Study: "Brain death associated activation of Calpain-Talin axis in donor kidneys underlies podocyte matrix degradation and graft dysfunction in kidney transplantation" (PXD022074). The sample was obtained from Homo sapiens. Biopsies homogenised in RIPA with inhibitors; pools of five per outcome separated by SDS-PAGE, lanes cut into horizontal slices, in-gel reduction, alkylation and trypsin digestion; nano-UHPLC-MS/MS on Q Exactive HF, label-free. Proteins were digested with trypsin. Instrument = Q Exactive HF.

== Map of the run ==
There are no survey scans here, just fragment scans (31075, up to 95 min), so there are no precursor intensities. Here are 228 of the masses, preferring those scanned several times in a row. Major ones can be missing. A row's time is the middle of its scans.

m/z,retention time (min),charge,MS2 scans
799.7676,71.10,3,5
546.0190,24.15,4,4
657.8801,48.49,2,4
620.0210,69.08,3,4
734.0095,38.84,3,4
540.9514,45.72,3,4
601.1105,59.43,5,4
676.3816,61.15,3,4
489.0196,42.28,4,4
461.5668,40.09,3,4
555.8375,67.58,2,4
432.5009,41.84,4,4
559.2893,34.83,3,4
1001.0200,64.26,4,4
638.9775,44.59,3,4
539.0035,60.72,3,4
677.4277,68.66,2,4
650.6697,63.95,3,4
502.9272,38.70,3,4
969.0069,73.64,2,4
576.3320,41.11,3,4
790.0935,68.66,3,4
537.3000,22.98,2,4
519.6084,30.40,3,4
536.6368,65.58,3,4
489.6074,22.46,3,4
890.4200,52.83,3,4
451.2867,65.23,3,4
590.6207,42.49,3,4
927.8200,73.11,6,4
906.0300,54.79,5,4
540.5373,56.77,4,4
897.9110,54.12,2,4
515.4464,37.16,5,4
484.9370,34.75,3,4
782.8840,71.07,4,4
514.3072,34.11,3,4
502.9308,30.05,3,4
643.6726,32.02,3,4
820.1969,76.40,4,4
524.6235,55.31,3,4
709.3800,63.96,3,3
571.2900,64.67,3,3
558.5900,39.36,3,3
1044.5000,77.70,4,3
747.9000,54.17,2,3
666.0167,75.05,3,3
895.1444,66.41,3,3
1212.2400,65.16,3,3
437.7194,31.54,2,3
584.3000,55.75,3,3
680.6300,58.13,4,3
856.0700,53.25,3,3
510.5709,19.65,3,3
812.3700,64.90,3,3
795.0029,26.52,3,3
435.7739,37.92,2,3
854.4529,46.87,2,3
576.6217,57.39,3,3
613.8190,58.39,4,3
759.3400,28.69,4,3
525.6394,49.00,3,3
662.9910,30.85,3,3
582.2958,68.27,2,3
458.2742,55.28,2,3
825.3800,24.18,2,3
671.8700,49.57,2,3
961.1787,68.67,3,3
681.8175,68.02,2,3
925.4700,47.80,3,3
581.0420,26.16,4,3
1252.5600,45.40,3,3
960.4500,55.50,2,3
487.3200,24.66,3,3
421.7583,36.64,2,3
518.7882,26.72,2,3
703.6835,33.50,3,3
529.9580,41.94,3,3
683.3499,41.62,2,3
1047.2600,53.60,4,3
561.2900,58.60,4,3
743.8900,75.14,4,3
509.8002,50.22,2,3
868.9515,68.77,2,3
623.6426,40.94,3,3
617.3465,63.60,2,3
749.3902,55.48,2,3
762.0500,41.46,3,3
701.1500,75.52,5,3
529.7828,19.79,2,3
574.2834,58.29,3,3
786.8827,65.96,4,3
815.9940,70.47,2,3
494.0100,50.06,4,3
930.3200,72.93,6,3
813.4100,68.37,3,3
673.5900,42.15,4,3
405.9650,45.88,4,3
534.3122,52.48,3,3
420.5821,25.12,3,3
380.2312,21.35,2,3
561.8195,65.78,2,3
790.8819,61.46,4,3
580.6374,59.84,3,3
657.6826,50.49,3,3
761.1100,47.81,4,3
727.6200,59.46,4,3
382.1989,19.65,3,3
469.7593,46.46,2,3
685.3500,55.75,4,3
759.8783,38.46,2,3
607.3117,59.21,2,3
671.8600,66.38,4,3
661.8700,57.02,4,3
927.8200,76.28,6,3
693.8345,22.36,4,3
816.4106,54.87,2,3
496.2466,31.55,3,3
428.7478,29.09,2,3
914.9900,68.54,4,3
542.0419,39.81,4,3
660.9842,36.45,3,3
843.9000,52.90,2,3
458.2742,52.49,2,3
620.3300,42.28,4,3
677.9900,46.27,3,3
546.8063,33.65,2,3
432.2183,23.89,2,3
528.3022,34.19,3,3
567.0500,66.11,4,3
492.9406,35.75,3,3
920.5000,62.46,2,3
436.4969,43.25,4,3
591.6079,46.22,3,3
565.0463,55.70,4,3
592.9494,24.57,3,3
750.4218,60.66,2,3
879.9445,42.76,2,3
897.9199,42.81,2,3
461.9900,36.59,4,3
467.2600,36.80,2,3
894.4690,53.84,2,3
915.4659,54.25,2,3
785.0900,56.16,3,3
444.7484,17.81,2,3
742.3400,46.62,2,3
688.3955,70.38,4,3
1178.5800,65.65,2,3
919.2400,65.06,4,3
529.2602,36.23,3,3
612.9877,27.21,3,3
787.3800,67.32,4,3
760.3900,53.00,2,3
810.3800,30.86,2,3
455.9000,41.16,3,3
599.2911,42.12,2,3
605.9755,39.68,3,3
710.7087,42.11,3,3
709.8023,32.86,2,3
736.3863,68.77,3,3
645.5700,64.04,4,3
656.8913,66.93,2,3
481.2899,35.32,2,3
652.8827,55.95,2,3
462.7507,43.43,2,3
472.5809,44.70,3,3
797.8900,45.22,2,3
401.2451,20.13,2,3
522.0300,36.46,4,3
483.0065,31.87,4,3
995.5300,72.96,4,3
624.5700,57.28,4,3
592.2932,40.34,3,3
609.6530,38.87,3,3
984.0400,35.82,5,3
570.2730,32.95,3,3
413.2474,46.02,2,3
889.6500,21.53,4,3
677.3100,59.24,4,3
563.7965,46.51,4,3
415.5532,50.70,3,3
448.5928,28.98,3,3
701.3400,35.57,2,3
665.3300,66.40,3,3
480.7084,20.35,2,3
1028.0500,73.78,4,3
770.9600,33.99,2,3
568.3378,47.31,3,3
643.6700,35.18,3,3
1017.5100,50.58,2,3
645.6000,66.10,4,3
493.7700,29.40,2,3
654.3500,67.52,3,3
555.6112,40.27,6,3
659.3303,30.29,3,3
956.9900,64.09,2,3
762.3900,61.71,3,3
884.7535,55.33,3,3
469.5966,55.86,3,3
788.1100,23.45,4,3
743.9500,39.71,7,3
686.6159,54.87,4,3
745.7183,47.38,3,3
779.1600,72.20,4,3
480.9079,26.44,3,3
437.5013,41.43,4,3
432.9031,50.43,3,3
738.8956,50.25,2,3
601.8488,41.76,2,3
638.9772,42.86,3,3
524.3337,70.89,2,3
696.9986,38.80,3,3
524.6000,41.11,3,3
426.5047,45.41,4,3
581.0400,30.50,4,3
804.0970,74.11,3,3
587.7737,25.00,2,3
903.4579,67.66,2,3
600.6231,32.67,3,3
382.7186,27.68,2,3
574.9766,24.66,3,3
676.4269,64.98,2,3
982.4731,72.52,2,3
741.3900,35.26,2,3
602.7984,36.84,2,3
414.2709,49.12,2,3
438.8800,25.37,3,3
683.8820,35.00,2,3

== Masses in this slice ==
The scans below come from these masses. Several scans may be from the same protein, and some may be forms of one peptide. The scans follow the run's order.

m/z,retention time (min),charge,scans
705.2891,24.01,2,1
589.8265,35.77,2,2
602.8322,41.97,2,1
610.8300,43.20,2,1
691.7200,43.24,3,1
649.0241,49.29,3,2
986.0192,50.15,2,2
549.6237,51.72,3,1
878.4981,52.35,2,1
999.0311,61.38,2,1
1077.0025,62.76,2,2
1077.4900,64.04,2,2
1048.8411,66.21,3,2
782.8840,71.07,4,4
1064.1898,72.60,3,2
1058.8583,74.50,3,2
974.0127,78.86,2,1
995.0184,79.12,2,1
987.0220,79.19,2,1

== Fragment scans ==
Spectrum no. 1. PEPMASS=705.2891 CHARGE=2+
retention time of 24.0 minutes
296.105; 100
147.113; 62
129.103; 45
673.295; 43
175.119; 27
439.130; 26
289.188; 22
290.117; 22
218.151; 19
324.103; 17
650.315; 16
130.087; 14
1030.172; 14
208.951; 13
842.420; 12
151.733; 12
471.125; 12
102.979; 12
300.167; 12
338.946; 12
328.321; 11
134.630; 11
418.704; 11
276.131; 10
Best hit: C[Carbamidomethyl]YDEKM[Oxidation]YDAAK - near certain
From: Clathrin heavy chain 1 (CLTC, Q00610)
Labelled peaks: 129.103 y1-H2O+; 130.087 y1-NH3+; 147.113 y1+; 218.151 y2+; 289.188 y3+; 296.105 a2+; 324.103 b2+; 439.130 b3+; 650.315 y6-CH4SO+; 673.295 parent-CH4SO++

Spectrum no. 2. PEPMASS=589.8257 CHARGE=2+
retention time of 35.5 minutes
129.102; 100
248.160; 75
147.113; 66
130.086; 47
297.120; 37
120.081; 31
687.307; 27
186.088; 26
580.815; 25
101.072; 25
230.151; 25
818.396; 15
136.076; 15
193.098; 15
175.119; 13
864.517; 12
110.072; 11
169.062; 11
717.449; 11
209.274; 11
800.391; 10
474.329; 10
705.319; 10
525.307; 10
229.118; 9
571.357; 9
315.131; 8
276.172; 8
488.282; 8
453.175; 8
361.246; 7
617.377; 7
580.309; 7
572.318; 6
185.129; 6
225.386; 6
Best hit: EGQFKDIITK - near certain
From: Clathrin heavy chain 1 (CLTC, Q00610) (or a close relative)
Labelled peaks: 101.072 Imm-Q; 120.081 Imm-F; 129.102 y1-H2O+; 130.086 y1-NH3+; 147.113 y1+; 169.062 b2-H2O+; 186.088 int GQ; 229.118 int DI; 230.151 y2-H2O+; 248.160 y2+; 276.172 int FK; 297.120 b3-H2O+; 315.131 b3+; 361.246 y3+; 474.329 y4+; 488.282 y8-NH3++; 525.307 y9++; 580.815 parent-H2O++; 687.307 b6-H2O+; 705.319 b6+; 717.449 y6+; 800.391 b7-H2O+; 818.396 b7+; 864.517 y7+

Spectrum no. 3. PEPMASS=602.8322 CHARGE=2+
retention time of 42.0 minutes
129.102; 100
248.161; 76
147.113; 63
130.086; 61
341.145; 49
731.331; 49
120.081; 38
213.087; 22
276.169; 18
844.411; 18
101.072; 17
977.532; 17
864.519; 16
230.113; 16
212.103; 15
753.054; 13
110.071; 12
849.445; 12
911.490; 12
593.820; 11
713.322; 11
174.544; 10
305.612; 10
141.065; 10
Relative to scan 2, this peptide measures about 26.01 Da heavier. Recurring here: that scan's y1+, y2+ and y7+. Shifted by that mass: that scan's b3+ to 341.145, b6+ to 731.331.
Best hit: [Delta:H(2)C(2)]-EGQFKDIITK - very likely
From: Clathrin heavy chain 1 (CLTC, Q00610) (or a close relative)
Labelled peaks: 101.072 Imm-Q; 120.081 Imm-F; 129.102 y1-H2O+; 130.086 y1-NH3+; 147.113 y1+; 213.087 b2+; 248.161 y2+; 276.169 int FK; 341.145 b3+; 713.322 b6-H2O+; 731.331 b6+; 864.519 y7+

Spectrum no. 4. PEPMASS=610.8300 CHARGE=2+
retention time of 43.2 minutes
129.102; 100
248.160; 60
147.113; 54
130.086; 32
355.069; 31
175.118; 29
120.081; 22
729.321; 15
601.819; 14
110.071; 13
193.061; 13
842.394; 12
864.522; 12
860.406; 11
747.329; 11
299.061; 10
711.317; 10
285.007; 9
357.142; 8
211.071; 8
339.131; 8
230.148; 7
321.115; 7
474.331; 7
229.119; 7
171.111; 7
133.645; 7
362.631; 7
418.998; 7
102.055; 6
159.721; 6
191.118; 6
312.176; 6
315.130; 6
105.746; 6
Against scan 2, this peptide measures about 42.01 Da heavier. Shared peaks include scan 2's y1+, y2+, y4+ and y7+. Moved by the same mass: that scan's b3+ to 357.142, b6+ to 747.329, b7+ to 860.406.
Best hit: [Acetyl]-EGQFKDIITK - likely
From: Clathrin heavy chain 1 (CLTC, Q00610) (or a close relative), if the peptide is right
Labelled peaks: 102.055 Imm-E; 120.081 Imm-F; 129.102 y1-H2O+; 130.086 y1-NH3+; 147.113 y1+; 211.071 b2-H2O+; 229.119 int DI; 230.148 y2-H2O+; 248.160 y2+; 339.131 b3-H2O+; 357.142 b3+; 474.331 y4+; 601.819 parent-H2O++; 729.321 b6-H2O+; 747.329 b6+; 842.394 b7-H2O+; 860.406 b7+; 864.522 y7+

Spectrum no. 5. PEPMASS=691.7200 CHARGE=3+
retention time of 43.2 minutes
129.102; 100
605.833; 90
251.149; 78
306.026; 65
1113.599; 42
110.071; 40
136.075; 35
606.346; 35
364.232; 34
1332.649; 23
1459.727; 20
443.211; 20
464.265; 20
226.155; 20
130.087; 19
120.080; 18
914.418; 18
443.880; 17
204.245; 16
Best hit: LHIIEVGTPPTGNQPFPKK - toss-up
From: Clathrin heavy chain 1 (CLTC, Q00610), if the peptide is right
Labelled peaks: 110.071 Imm-H; 120.080 Imm-F; 129.102 y1-H2O+; 130.087 y1-NH3+; 226.155 int PK; 251.149 b2+; 364.232 b3+; 605.833 y11++; 1113.599 y10+

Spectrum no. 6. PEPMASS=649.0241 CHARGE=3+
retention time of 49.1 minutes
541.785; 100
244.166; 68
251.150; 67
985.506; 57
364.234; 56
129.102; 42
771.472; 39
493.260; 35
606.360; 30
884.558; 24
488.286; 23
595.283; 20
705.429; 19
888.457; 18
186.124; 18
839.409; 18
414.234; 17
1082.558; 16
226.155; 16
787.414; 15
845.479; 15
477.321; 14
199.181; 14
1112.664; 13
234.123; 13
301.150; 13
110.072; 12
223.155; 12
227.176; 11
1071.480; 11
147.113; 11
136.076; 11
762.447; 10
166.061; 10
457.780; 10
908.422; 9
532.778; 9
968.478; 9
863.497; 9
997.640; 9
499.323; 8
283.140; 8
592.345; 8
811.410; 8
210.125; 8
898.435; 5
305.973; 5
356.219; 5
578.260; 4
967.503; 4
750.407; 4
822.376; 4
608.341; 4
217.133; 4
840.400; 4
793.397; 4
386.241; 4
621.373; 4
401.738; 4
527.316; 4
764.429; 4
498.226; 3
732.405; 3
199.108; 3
Best hit: LHIIEVGTPPTGNQPFPK - near certain
From: Clathrin heavy chain 1 (CLTC, Q00610)
Labelled peaks: 110.072 Imm-H; 129.102 y1-H2O+; 147.113 y1+; 199.108 int TP; 199.181 int II-CO; 223.155 a2+; 226.155 y2-H2O+; 227.176 int II; 244.166 y2+; 251.150 b2+; 356.219 int IIE; 364.234 b3+; 477.321 b4+; 488.286 y4+; 493.260 y9++; 498.226 int PTGNQ; 532.778 y10-H2O++; 541.785 y10++; 595.283 int PPTGNQ; 606.360 b5+; 608.341 b12++; 705.429 b6+; 762.447 b7+; 787.414 y7+; 845.479 b8-H2O+; 863.497 b8+; 888.457 y8+; 967.503 y9-H2O+; 968.478 y9-NH3+; 985.506 y9+; 1082.558 y10+

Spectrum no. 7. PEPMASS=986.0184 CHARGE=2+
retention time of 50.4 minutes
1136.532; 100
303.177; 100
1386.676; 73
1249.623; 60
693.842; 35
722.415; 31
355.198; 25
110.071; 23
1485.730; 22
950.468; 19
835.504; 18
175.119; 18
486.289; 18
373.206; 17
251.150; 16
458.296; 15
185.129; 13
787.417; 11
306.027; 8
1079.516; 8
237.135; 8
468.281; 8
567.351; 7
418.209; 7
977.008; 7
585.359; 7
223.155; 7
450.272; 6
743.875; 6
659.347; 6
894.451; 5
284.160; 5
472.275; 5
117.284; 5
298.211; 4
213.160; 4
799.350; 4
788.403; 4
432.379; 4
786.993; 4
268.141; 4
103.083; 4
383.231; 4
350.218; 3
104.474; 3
Best hit: LASTLVHLGEYQAAVDGAR - near certain
From: Clathrin heavy chain 1 (CLTC, Q00610)
Labelled peaks: 110.071 Imm-H; 175.119 y1+; 185.129 b2+; 213.160 int LV; 223.155 int HL-CO; 237.135 int VH; 251.150 int HL; 303.177 y3+; 350.218 int LVH; 355.198 b4-H2O+; 373.206 b4+; 418.209 y4+; 458.296 a5+; 468.281 b5-H2O+; 486.289 b5+; 567.351 b6-H2O+; 585.359 b6+; 659.347 y7+; 693.842 y13++; 722.415 b7+; 835.504 b8+; 950.468 y9+; 977.008 parent-H2O++; 1079.516 y10+; 1136.532 y11+; 1249.623 y12+; 1386.676 y13+; 1485.730 y14+

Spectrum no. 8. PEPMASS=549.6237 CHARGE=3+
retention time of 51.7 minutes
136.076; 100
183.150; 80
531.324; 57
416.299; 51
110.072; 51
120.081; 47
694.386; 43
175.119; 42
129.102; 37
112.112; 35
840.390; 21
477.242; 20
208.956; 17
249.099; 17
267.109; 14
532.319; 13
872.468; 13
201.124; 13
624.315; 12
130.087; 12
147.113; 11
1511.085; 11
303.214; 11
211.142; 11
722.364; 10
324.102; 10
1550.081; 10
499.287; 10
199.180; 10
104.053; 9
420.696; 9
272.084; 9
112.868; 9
Best hit: [Delta:H(2)C(2)]-ALEHFTDLYDIKR - very likely
From: Clathrin heavy chain 1 (CLTC, Q00610)
Labelled peaks: 110.072 Imm-H; 120.081 Imm-F; 136.076 Imm-Y; 175.119 y1+; 183.150 a2+; 211.142 b2+; 249.099 int EH-H2O; 267.109 int EH; 303.214 y2+; 416.299 y3+; 420.696 b7++; 477.242 b4+; 531.324 y4+; 624.315 b5+; 694.386 y5+; 840.390 b7+

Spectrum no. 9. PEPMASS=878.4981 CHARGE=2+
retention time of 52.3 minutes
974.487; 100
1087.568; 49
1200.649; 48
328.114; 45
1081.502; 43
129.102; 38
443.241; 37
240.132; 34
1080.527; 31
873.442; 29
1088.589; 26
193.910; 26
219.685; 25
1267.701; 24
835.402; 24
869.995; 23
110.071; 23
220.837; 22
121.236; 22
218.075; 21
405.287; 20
Best hit: QKWLLLTGISAQQNR - very likely
From: Clathrin heavy chain 1 (CLTC, Q00610)
Labelled peaks: 240.132 b2-NH3+; 873.442 y8+; 974.487 y9+; 1087.568 y10+; 1200.649 y11+

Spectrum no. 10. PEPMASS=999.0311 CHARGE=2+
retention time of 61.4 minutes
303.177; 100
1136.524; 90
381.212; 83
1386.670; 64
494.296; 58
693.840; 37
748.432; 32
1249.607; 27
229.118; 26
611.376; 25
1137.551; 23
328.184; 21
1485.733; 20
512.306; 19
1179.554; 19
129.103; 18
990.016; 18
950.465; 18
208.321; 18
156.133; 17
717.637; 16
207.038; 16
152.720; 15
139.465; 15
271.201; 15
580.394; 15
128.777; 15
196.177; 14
Best hit: [Delta:H(2)C(2)]-LASTLVHLGEYQAAVDGAR - toss-up
From: Clathrin heavy chain 1 (CLTC, Q00610), if the peptide is right
Labelled peaks: 303.177 y3+; 381.212 b4-H2O+; 494.296 b5-H2O+; 512.306 b5+; 611.376 b6+; 693.840 y13++; 748.432 b7+; 950.465 y9+; 990.016 parent-H2O++; 1136.524 y11+; 1249.607 y12+; 1386.670 y13+; 1485.733 y14+

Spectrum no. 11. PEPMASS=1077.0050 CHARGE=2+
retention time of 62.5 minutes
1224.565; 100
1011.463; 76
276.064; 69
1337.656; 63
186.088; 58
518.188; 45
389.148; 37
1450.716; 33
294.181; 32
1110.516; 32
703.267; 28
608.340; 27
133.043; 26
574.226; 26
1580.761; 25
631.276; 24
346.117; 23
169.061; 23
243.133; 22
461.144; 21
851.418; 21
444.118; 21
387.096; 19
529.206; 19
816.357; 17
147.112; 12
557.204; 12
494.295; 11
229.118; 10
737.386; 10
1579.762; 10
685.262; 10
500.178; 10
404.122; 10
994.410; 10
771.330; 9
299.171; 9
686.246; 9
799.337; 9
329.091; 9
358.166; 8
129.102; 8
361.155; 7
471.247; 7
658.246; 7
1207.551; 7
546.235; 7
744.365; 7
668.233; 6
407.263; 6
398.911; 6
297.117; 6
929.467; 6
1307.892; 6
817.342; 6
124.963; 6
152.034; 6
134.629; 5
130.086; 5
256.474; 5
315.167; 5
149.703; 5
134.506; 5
Best hit: GQC[Carbamidomethyl]DLELINVC[Carbamidomethyl]NENSLFK - near certain
From: Clathrin heavy chain 1 (CLTC, Q00610)
Labelled peaks: 129.102 y1-H2O+; 130.086 y1-NH3+; 133.043 Imm-C(cam); 147.112 y1+; 169.061 b2-NH3+; 186.088 b2+; 229.118 int DL; 243.133 int LE; 276.064 int C[Carbamidomethyl]D; 294.181 y2+; 315.167 int NSL; 329.091 b3-NH3+; 346.117 b3+; 389.148 int C[Carbamidomethyl]DL; 404.122 int QC[Carbamidomethyl]D; 407.263 y3+; 444.118 b4-NH3+; 461.144 b4+; 494.295 y4+; 518.188 int C[Carbamidomethyl]DLE; 546.235 a5+; 557.204 b5-NH3+; 574.226 b5+; 608.340 y5+; 685.262 b6-H2O+; 686.246 b6-NH3+; 703.267 b6+; 737.386 y6+; 799.337 b7-NH3+; 816.357 b7+; 851.418 y7+; 994.410 y8-NH3+; 1011.463 y8+; 1110.516 y9+; 1207.551 y10-NH3+; 1224.565 y10+; 1337.656 y11+; 1450.716 y12+; 1579.762 y13+

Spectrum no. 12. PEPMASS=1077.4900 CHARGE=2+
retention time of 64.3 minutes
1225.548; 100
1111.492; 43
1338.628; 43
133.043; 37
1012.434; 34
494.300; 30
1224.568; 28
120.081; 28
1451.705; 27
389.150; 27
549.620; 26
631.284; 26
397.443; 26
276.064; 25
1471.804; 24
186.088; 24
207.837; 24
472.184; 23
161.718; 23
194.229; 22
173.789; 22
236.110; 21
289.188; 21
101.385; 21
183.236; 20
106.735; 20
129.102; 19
Compared with scan 11, this peptide measures about 0.97 Da heavier. Recurring here: that scan's b2+ and y4+. Shifted by that mass: that scan's y8+ to 1012.434, y9+ to 1111.492, y10+ to 1225.548, y11+ to 1338.628, y12+ to 1451.705.
Best hit: GQC[Carbamidomethyl]DLELINVC[Carbamidomethyl]NEN[Deamidated]SLFK - toss-up; GQC[Carbamidomethyl]DLELINVC[Carbamidomethyl]N[Deamidated]ENSLFK - long shot
The fragments leave the site open.
From: Clathrin heavy chain 1 (CLTC, Q00610)
Labelled peaks under the best match: 120.081 Imm-F; 129.102 y1-H2O+; 133.043 Imm-C(cam); 186.088 b2+; 276.064 int C[Carbamidomethyl]D; 494.300 y4+; 1012.434 y8+; 1111.492 y9+; 1225.548 y10+; 1338.628 y11+; 1451.705 y12+

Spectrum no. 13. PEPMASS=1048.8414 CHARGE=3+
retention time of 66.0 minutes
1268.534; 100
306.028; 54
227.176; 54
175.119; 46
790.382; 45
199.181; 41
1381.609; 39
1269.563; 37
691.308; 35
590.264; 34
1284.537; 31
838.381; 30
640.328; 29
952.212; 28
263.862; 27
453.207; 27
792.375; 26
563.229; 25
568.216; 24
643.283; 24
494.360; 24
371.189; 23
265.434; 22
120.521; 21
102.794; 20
Best hit: LLEM[Oxidation]NLMHAPQVADAILGNQMFTHYDR - toss-up; LLEMNLM[Oxidation]HAPQVADAILGNQMFTHYDR - toss-up
The fragments leave the site open.
From: Clathrin heavy chain 1 (CLTC, Q00610)
Labelled peaks under the best match: 175.119 y1+; 199.181 a2+; 227.176 b2+; 371.189 int ADAI; 453.207 y3+; 590.264 y4+; 691.308 y5+; 790.382 b14++; 838.381 y6+; 1268.534 y10+; 1381.609 y11+

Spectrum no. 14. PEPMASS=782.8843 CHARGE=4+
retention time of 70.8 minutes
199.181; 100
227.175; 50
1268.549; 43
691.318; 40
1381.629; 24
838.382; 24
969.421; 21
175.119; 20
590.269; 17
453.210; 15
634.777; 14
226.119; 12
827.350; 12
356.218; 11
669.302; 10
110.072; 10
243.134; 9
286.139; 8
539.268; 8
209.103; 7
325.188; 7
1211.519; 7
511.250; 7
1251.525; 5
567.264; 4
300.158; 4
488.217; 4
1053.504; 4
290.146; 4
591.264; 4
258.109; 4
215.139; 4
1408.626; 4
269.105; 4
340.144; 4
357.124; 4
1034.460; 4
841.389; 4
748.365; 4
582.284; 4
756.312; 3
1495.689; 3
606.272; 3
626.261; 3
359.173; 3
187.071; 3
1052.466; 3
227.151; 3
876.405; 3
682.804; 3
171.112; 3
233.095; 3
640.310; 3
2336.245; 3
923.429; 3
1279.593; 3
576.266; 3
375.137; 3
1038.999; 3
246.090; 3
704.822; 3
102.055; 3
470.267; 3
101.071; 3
Best hit: LLEMNLMHAPQVADAILGNQMFTHYDR - near certain
From: Clathrin heavy chain 1 (CLTC, Q00610)
Labelled peaks: 101.071 Imm-Q; 102.055 Imm-E; 110.072 Imm-H; 171.112 int VA; 175.119 y1+; 187.071 int AD; 199.181 a2+; 209.103 int HA; 215.139 int LE-CO; 226.119 int PQ; 227.175 b2+; 243.134 int LE; 246.090 int MN; 258.109 int ADA; 269.105 int MH; 286.139 int VAD; 290.146 y2+; 300.158 int DAI; 325.188 int PQV; 340.144 int MHA; 356.218 b3+; 359.173 int MNL; 453.210 y3+; 488.217 int LEMN; 511.250 int PQVAD; 582.284 int PQVADA; 590.269 y4+; 606.272 y9++; 626.261 y10-NH3++; 634.777 y10++; 682.804 y11-NH3++; 691.318 y5+; 838.382 y6+; 876.405 y15++; 969.421 y7+; 1211.519 y9+; 1251.525 y10-NH3+; 1268.549 y10+; 1381.629 y11+

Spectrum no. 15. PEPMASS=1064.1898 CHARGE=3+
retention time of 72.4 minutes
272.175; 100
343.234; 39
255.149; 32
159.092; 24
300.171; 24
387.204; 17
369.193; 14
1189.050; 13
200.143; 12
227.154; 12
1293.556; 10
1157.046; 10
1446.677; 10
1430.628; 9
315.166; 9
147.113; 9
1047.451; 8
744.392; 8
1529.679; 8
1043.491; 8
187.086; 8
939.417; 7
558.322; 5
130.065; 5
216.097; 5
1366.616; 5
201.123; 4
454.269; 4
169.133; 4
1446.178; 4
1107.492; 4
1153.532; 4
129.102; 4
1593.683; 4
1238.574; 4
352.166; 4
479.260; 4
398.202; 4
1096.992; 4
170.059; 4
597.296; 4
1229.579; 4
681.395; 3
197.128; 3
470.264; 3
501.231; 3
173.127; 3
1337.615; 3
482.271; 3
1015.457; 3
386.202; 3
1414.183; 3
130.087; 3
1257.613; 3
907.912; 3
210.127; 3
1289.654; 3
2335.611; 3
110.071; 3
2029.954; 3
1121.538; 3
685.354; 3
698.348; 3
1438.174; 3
Best hit: WISLNTVALVTDNAVYHWSM[Oxidation]EGESQPVK - near certain
From: Clathrin heavy chain 1 (CLTC, Q00610)
Labelled peaks: 110.071 Imm-H; 129.102 y1-H2O+; 130.087 y1-NH3+; 147.113 y1+; 159.092 Imm-W; 169.133 int PV-CO; 173.127 int IS-CO; 197.128 int PV; 201.123 int IS; 216.097 int NT; 272.175 a2+; 300.171 b2+; 315.166 int SLN; 343.234 y3+; 369.193 b3-H2O+; 386.202 int NTVA; 387.204 b3+; 454.269 y4-NH3+; 482.271 b4-H2O+; 558.322 y5+; 597.296 b5-NH3+; 698.348 b6-NH3+; 744.392 y7+; 939.417 y16++; 1015.457 y18-CH4SO++; 1043.491 y10-CH4SO+; 1047.451 y18++; 1096.992 y19++; 1107.492 y10+; 1121.538 y20-CH4SO++; 1153.532 y20++; 1157.046 y21-CH4SO++; 1189.050 y21++; 1229.579 y22-H2O++; 1238.574 y22++; 1293.556 y11+; 1337.615 y24-NH3++; 1414.183 y26-CH4SO++; 1430.628 y12+; 1446.178 y26++; 1446.677 y26++ 13C; 1593.683 y13+

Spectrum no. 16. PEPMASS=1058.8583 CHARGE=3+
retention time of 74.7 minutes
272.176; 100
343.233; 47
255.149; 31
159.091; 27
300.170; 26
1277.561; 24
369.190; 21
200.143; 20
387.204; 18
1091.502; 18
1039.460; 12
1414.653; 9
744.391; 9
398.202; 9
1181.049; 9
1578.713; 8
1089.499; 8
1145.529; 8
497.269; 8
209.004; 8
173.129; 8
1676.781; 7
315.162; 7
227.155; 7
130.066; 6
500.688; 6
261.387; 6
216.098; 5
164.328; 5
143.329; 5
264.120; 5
Compared with scan 15, this peptide measures about 15.99 Da lighter. The peaks in common include that scan's b2+, b3+, y3+ and y7+. Shifted by that mass, divided by the ion's charge: scan 15's y10+ to 1091.502, y11+ to 1277.561, y12+ to 1414.653, y18++ to 1039.460, y20++ to 1145.529.
Best hit: WISLNTVALVTDNAVYHWSMEGESQPVK - very likely
From: Clathrin heavy chain 1 (CLTC, Q00610)
Labelled peaks: 159.091 Imm-W; 216.098 int NT; 272.176 a2+; 300.170 b2+; 343.233 y3+; 369.190 b3-H2O+; 387.204 b3+; 744.391 y7+; 1039.460 y18++; 1091.502 y10+; 1145.529 y20++; 1181.049 y21++; 1277.561 y11+; 1414.653 y12+; 1676.781 y14+

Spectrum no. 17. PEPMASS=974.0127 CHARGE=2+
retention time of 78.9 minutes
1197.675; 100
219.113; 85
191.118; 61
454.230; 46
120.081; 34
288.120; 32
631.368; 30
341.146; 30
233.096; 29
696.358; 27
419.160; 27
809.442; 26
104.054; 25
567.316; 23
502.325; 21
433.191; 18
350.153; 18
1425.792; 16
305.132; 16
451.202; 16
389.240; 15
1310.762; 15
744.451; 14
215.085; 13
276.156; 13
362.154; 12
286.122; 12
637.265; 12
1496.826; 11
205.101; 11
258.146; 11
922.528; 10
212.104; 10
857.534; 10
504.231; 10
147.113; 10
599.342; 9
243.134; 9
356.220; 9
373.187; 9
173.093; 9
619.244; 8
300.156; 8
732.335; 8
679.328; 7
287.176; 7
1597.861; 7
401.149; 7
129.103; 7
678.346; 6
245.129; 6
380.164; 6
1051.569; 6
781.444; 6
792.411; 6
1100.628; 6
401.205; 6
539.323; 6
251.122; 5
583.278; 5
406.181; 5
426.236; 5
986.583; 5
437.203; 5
Best hit: AFMTADLPNELIELLEK - near certain
From: Clathrin heavy chain 1 (CLTC, Q00610) (or a close relative)
Labelled peaks: 104.054 Imm-M; 120.081 Imm-F; 129.103 y1-H2O+; 147.113 y1+; 173.093 int TA; 191.118 a2+; 205.101 int MT-CO; 212.104 int PN; 215.085 int MT-H2O; 219.113 b2+; 233.096 int MT; 243.134 int EL; 258.146 y2-H2O+; 276.156 y2+; 288.120 int TAD; 300.156 int ADL; 341.146 int PNE; 350.153 b3+; 356.220 int ELI; 362.154 int FMT-H2O; 380.164 int FMT; 389.240 y3+; 401.205 int TADL; 419.160 int MTAD; 433.191 b4-H2O+; 451.202 b4+; 454.230 int LPNE; 502.325 y4+; 504.231 b5-H2O+; 567.316 int PNELI; 599.342 y10++; 631.368 y5+; 637.265 b6+; 696.358 int PNELIE; 732.335 b7-H2O+; 744.451 y6+; 857.534 y7+; 986.583 y8+; 1100.628 y9+; 1197.675 y10+; 1310.762 y11+; 1425.792 y12+; 1496.826 y13+; 1597.861 y14+

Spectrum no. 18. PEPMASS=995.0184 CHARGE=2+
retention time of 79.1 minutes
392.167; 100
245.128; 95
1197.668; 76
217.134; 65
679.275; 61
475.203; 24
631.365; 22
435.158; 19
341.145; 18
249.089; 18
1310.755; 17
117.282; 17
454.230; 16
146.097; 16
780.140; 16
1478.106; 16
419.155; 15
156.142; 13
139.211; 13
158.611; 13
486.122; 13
Best hit: [Delta:H(2)C(2)]-AFM[Oxidation]TADLPNELIELLEK - toss-up
From: Clathrin heavy chain 1 (CLTC, Q00610) (or a close relative), if the peptide is right
Labelled peaks: 217.134 a2+; 245.128 b2+; 249.089 int M[Oxidation]T; 341.145 int PNE; 392.167 b3+; 435.158 int M[Oxidation]TAD; 454.230 int LPNE; 475.203 b4-H2O+; 631.365 y5+; 679.275 b6+; 1197.668 y10+; 1310.755 y11+

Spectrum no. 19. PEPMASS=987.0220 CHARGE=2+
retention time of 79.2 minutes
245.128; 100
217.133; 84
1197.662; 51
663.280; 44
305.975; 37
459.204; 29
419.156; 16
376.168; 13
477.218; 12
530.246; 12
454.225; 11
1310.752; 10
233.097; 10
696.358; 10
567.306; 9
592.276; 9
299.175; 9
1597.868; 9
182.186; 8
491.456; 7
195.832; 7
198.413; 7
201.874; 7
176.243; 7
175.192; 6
Best hit: [Delta:H(2)C(2)]-AFMTADLPNELIELLEK - toss-up
From: Clathrin heavy chain 1 (CLTC, Q00610) (or a close relative), if the peptide is right
Labelled peaks: 217.133 a2+; 233.097 int MT; 245.128 b2+; 376.168 b3+; 419.156 int MTAD; 454.225 int LPNE; 459.204 b4-H2O+; 477.218 b4+; 530.246 b5-H2O+; 663.280 b6+; 696.358 int PNELIE; 1197.662 y10+; 1310.752 y11+; 1597.868 y14+

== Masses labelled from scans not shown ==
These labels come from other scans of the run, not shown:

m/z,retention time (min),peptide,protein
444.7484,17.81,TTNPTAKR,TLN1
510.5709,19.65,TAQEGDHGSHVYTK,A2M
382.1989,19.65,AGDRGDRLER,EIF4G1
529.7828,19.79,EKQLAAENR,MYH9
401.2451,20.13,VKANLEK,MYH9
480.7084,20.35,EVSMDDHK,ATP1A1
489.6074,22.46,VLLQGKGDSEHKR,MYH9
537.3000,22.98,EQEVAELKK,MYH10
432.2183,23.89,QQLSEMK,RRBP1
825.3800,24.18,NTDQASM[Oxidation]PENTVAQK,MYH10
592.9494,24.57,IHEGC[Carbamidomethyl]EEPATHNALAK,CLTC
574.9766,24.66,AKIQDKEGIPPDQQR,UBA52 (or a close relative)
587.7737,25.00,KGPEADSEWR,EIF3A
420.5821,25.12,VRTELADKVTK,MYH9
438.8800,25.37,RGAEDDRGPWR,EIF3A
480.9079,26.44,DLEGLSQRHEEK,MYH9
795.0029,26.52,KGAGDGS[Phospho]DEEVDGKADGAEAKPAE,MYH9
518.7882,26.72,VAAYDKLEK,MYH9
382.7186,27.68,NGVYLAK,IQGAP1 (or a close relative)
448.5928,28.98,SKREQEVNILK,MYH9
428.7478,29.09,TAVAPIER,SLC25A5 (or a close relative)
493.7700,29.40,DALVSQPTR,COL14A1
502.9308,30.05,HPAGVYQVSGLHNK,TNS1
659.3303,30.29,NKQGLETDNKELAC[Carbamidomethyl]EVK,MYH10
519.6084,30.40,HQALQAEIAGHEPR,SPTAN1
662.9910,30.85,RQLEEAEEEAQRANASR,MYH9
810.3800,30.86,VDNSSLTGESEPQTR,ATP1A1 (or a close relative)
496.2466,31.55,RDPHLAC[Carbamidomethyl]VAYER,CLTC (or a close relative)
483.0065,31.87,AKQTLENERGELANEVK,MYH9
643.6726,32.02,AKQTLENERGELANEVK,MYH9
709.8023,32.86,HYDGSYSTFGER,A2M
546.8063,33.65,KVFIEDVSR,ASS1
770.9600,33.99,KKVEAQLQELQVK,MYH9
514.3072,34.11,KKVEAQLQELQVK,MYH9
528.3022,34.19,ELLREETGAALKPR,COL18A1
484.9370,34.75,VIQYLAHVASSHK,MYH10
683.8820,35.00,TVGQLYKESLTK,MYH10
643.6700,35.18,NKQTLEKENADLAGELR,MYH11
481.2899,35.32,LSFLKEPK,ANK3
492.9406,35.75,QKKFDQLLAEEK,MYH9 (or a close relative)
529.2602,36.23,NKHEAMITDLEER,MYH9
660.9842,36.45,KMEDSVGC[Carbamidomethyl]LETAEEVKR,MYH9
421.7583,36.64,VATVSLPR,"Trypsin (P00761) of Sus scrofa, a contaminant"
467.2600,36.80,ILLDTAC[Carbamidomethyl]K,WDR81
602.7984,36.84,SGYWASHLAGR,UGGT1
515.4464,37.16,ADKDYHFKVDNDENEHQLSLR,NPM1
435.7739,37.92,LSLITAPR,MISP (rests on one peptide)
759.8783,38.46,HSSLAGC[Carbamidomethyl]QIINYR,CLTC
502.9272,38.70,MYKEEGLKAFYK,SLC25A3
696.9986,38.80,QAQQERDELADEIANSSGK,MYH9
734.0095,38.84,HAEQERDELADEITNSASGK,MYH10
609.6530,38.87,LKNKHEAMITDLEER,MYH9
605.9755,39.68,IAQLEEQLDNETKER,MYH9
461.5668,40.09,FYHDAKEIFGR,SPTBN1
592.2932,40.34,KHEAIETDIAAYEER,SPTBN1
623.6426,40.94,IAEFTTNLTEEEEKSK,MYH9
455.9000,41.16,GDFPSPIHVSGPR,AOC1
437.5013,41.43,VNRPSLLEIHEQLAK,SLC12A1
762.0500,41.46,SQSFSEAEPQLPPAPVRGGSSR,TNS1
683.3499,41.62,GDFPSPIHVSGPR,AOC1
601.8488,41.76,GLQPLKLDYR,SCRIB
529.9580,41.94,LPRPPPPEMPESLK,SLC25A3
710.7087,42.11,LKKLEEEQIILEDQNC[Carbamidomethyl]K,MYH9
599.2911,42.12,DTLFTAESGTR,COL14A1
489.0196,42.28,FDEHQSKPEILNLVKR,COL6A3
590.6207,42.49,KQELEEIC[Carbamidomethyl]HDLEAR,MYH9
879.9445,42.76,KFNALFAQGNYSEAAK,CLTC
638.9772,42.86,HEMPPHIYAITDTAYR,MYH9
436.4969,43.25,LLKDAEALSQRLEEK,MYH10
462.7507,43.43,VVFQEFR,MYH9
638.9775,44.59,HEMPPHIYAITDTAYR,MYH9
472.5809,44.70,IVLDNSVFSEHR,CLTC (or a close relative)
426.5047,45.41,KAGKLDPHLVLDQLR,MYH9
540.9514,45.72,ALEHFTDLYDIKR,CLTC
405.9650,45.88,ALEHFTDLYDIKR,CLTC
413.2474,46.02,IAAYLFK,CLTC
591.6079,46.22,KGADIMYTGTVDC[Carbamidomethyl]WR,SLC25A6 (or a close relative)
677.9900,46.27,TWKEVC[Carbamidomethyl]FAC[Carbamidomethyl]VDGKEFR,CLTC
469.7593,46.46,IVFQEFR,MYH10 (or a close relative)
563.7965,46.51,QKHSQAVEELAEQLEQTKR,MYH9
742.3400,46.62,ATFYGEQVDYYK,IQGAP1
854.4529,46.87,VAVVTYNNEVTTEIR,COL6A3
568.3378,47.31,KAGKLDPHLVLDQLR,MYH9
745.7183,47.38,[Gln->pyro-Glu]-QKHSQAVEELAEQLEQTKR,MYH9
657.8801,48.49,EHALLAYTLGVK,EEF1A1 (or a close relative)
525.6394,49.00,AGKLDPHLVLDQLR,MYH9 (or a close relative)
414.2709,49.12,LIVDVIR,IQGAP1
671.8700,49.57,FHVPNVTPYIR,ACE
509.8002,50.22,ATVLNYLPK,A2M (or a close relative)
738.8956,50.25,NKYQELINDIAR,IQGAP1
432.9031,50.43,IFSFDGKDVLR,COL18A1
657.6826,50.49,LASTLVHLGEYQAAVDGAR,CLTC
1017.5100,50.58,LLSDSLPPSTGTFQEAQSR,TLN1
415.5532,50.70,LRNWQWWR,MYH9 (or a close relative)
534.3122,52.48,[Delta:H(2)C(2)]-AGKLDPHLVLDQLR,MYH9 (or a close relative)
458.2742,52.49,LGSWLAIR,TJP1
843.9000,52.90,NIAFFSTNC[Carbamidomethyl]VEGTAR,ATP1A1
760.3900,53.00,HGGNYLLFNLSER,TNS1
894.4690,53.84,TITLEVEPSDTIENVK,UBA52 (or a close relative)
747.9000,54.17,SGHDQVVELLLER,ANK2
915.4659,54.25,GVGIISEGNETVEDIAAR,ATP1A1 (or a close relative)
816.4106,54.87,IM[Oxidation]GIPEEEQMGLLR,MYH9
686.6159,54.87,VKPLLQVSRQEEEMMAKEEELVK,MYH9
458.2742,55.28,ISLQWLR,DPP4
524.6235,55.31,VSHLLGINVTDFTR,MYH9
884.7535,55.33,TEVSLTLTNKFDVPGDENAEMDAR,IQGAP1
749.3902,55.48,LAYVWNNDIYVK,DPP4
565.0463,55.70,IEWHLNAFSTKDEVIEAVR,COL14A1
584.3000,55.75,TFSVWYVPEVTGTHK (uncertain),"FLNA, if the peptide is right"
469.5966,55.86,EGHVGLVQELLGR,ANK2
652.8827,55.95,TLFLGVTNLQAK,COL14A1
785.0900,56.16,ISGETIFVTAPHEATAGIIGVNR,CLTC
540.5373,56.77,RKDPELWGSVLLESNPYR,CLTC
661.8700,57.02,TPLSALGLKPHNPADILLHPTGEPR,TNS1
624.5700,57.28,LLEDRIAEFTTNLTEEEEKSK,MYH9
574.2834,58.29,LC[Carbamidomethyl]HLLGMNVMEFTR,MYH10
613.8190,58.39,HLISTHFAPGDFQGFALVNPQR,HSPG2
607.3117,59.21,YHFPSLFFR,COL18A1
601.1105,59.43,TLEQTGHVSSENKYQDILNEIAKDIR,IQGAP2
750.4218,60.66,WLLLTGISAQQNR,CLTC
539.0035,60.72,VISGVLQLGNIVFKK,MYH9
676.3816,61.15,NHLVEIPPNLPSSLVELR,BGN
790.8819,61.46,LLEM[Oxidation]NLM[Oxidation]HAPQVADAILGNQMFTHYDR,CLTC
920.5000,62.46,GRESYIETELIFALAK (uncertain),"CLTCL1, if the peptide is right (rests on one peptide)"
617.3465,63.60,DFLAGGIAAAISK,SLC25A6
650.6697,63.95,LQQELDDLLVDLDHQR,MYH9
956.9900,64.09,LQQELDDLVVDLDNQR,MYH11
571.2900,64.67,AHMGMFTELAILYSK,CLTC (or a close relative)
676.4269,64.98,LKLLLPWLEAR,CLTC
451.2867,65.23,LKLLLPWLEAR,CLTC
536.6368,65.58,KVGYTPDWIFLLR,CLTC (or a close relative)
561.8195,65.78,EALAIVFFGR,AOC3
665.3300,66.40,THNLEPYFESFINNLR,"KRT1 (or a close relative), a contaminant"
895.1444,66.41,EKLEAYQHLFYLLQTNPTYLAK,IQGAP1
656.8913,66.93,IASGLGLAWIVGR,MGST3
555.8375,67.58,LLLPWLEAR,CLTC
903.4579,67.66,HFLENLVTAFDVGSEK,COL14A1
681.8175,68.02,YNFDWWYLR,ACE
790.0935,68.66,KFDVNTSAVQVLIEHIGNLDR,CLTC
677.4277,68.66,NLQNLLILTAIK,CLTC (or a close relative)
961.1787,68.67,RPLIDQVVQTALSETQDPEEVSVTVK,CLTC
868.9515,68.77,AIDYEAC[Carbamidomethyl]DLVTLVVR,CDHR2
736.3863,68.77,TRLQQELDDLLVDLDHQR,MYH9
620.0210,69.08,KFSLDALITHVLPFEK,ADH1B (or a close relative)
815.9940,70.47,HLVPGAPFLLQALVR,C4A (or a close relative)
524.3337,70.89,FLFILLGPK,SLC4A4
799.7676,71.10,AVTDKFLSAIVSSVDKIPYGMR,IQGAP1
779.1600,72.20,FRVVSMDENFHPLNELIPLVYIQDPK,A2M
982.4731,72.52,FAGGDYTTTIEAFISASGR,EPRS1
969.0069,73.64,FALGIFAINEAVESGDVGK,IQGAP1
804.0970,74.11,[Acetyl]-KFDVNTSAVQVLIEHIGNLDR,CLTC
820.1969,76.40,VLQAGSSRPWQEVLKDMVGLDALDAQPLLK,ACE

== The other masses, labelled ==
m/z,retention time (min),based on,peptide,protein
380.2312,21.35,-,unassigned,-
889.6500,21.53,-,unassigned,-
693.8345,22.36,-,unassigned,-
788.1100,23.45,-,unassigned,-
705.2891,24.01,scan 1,C[Carbamidomethyl]YDEKM[Oxidation]YDAAK,CLTC
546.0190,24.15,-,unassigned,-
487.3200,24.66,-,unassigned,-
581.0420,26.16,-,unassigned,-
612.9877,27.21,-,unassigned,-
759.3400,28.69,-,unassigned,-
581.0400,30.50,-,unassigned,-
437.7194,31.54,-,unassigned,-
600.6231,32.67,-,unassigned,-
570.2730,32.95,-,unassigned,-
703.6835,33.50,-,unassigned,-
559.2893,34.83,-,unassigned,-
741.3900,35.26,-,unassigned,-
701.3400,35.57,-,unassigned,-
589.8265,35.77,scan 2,EGQFKDIITK,CLTC (or a close relative)
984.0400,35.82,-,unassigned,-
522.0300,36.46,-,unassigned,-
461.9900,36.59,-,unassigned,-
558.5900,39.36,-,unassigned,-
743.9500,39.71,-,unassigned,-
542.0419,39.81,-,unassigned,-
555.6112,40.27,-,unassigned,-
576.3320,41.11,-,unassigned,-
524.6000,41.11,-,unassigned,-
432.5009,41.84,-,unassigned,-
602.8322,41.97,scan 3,[Delta:H(2)C(2)]-EGQFKDIITK,CLTC (or a close relative)
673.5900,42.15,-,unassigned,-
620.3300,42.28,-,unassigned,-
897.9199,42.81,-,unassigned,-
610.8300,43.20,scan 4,[Acetyl]-EGQFKDIITK (uncertain),"CLTC (or a close relative), if the peptide is right"
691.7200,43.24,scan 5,LHIIEVGTPPTGNQPFPKK (uncertain),"CLTC, if the peptide is right"
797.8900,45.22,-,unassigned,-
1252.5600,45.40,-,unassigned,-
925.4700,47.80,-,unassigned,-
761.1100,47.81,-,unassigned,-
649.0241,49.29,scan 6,LHIIEVGTPPTGNQPFPK,CLTC
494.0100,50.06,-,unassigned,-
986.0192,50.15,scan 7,LASTLVHLGEYQAAVDGAR,CLTC
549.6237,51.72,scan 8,[Delta:H(2)C(2)]-ALEHFTDLYDIKR,CLTC
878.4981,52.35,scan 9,QKWLLLTGISAQQNR,CLTC
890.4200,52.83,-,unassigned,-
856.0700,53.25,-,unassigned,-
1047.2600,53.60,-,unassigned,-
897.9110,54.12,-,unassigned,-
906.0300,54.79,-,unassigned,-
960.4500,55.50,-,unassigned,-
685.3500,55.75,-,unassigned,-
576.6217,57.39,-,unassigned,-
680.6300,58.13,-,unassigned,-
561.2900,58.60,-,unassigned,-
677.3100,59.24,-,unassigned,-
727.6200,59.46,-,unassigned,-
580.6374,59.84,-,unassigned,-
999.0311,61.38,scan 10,[Delta:H(2)C(2)]-LASTLVHLGEYQAAVDGAR (only a guess),"CLTC, if the peptide is right"
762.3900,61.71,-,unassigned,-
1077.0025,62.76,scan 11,GQC[Carbamidomethyl]DLELINVC[Carbamidomethyl]NENSLFK,CLTC
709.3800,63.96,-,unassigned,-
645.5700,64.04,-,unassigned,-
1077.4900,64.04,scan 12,GQC[Carbamidomethyl]DLELINVC[Carbamidomethyl]NEN[Deamidated]SLFK (site uncertain),CLTC
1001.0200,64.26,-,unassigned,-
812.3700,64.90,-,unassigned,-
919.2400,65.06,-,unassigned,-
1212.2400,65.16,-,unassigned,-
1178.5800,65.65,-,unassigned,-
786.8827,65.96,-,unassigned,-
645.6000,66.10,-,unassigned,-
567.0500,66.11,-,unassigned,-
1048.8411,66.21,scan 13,LLEM[Oxidation]NLMHAPQVADAILGNQMFTHYDR (site uncertain),CLTC
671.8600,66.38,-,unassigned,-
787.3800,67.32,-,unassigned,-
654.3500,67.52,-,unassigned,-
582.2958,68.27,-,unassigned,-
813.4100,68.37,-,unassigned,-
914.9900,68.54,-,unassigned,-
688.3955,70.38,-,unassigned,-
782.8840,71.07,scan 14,LLEMNLMHAPQVADAILGNQMFTHYDR,CLTC
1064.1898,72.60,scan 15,WISLNTVALVTDNAVYHWSM[Oxidation]EGESQPVK,CLTC
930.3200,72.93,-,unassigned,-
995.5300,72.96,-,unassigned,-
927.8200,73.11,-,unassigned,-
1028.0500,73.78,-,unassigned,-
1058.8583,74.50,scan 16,WISLNTVALVTDNAVYHWSMEGESQPVK,CLTC
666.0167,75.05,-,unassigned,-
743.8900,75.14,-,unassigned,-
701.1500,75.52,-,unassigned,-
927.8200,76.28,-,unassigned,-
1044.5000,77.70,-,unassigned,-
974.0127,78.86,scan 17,AFMTADLPNELIELLEK,CLTC (or a close relative)
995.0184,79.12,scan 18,[Delta:H(2)C(2)]-AFM[Oxidation]TADLPNELIELLEK (only a guess),"CLTC (or a close relative), if the peptide is right"
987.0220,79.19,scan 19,[Delta:H(2)C(2)]-AFMTADLPNELIELLEK (only a guess),"CLTC (or a close relative), if the peptide is right"

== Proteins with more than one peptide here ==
- Scans 1, 2, 3, 6, 7, 8, 9, 11, 12, 13, 14, 15, 16 and 17: 10 peptides of Clathrin heavy chain 1 (CLTC, Q00610). These scans cover residues 113-140, 162-176, 228-245, 584-610, 626-638, 924-941, 994-1010, 1205-1215, 1227-1245 and 1388-1397 of its 1675 residues. 2 of the peptides could also come from a close relative. Scans 4, 5, 10, 18 and 19 may belong here too.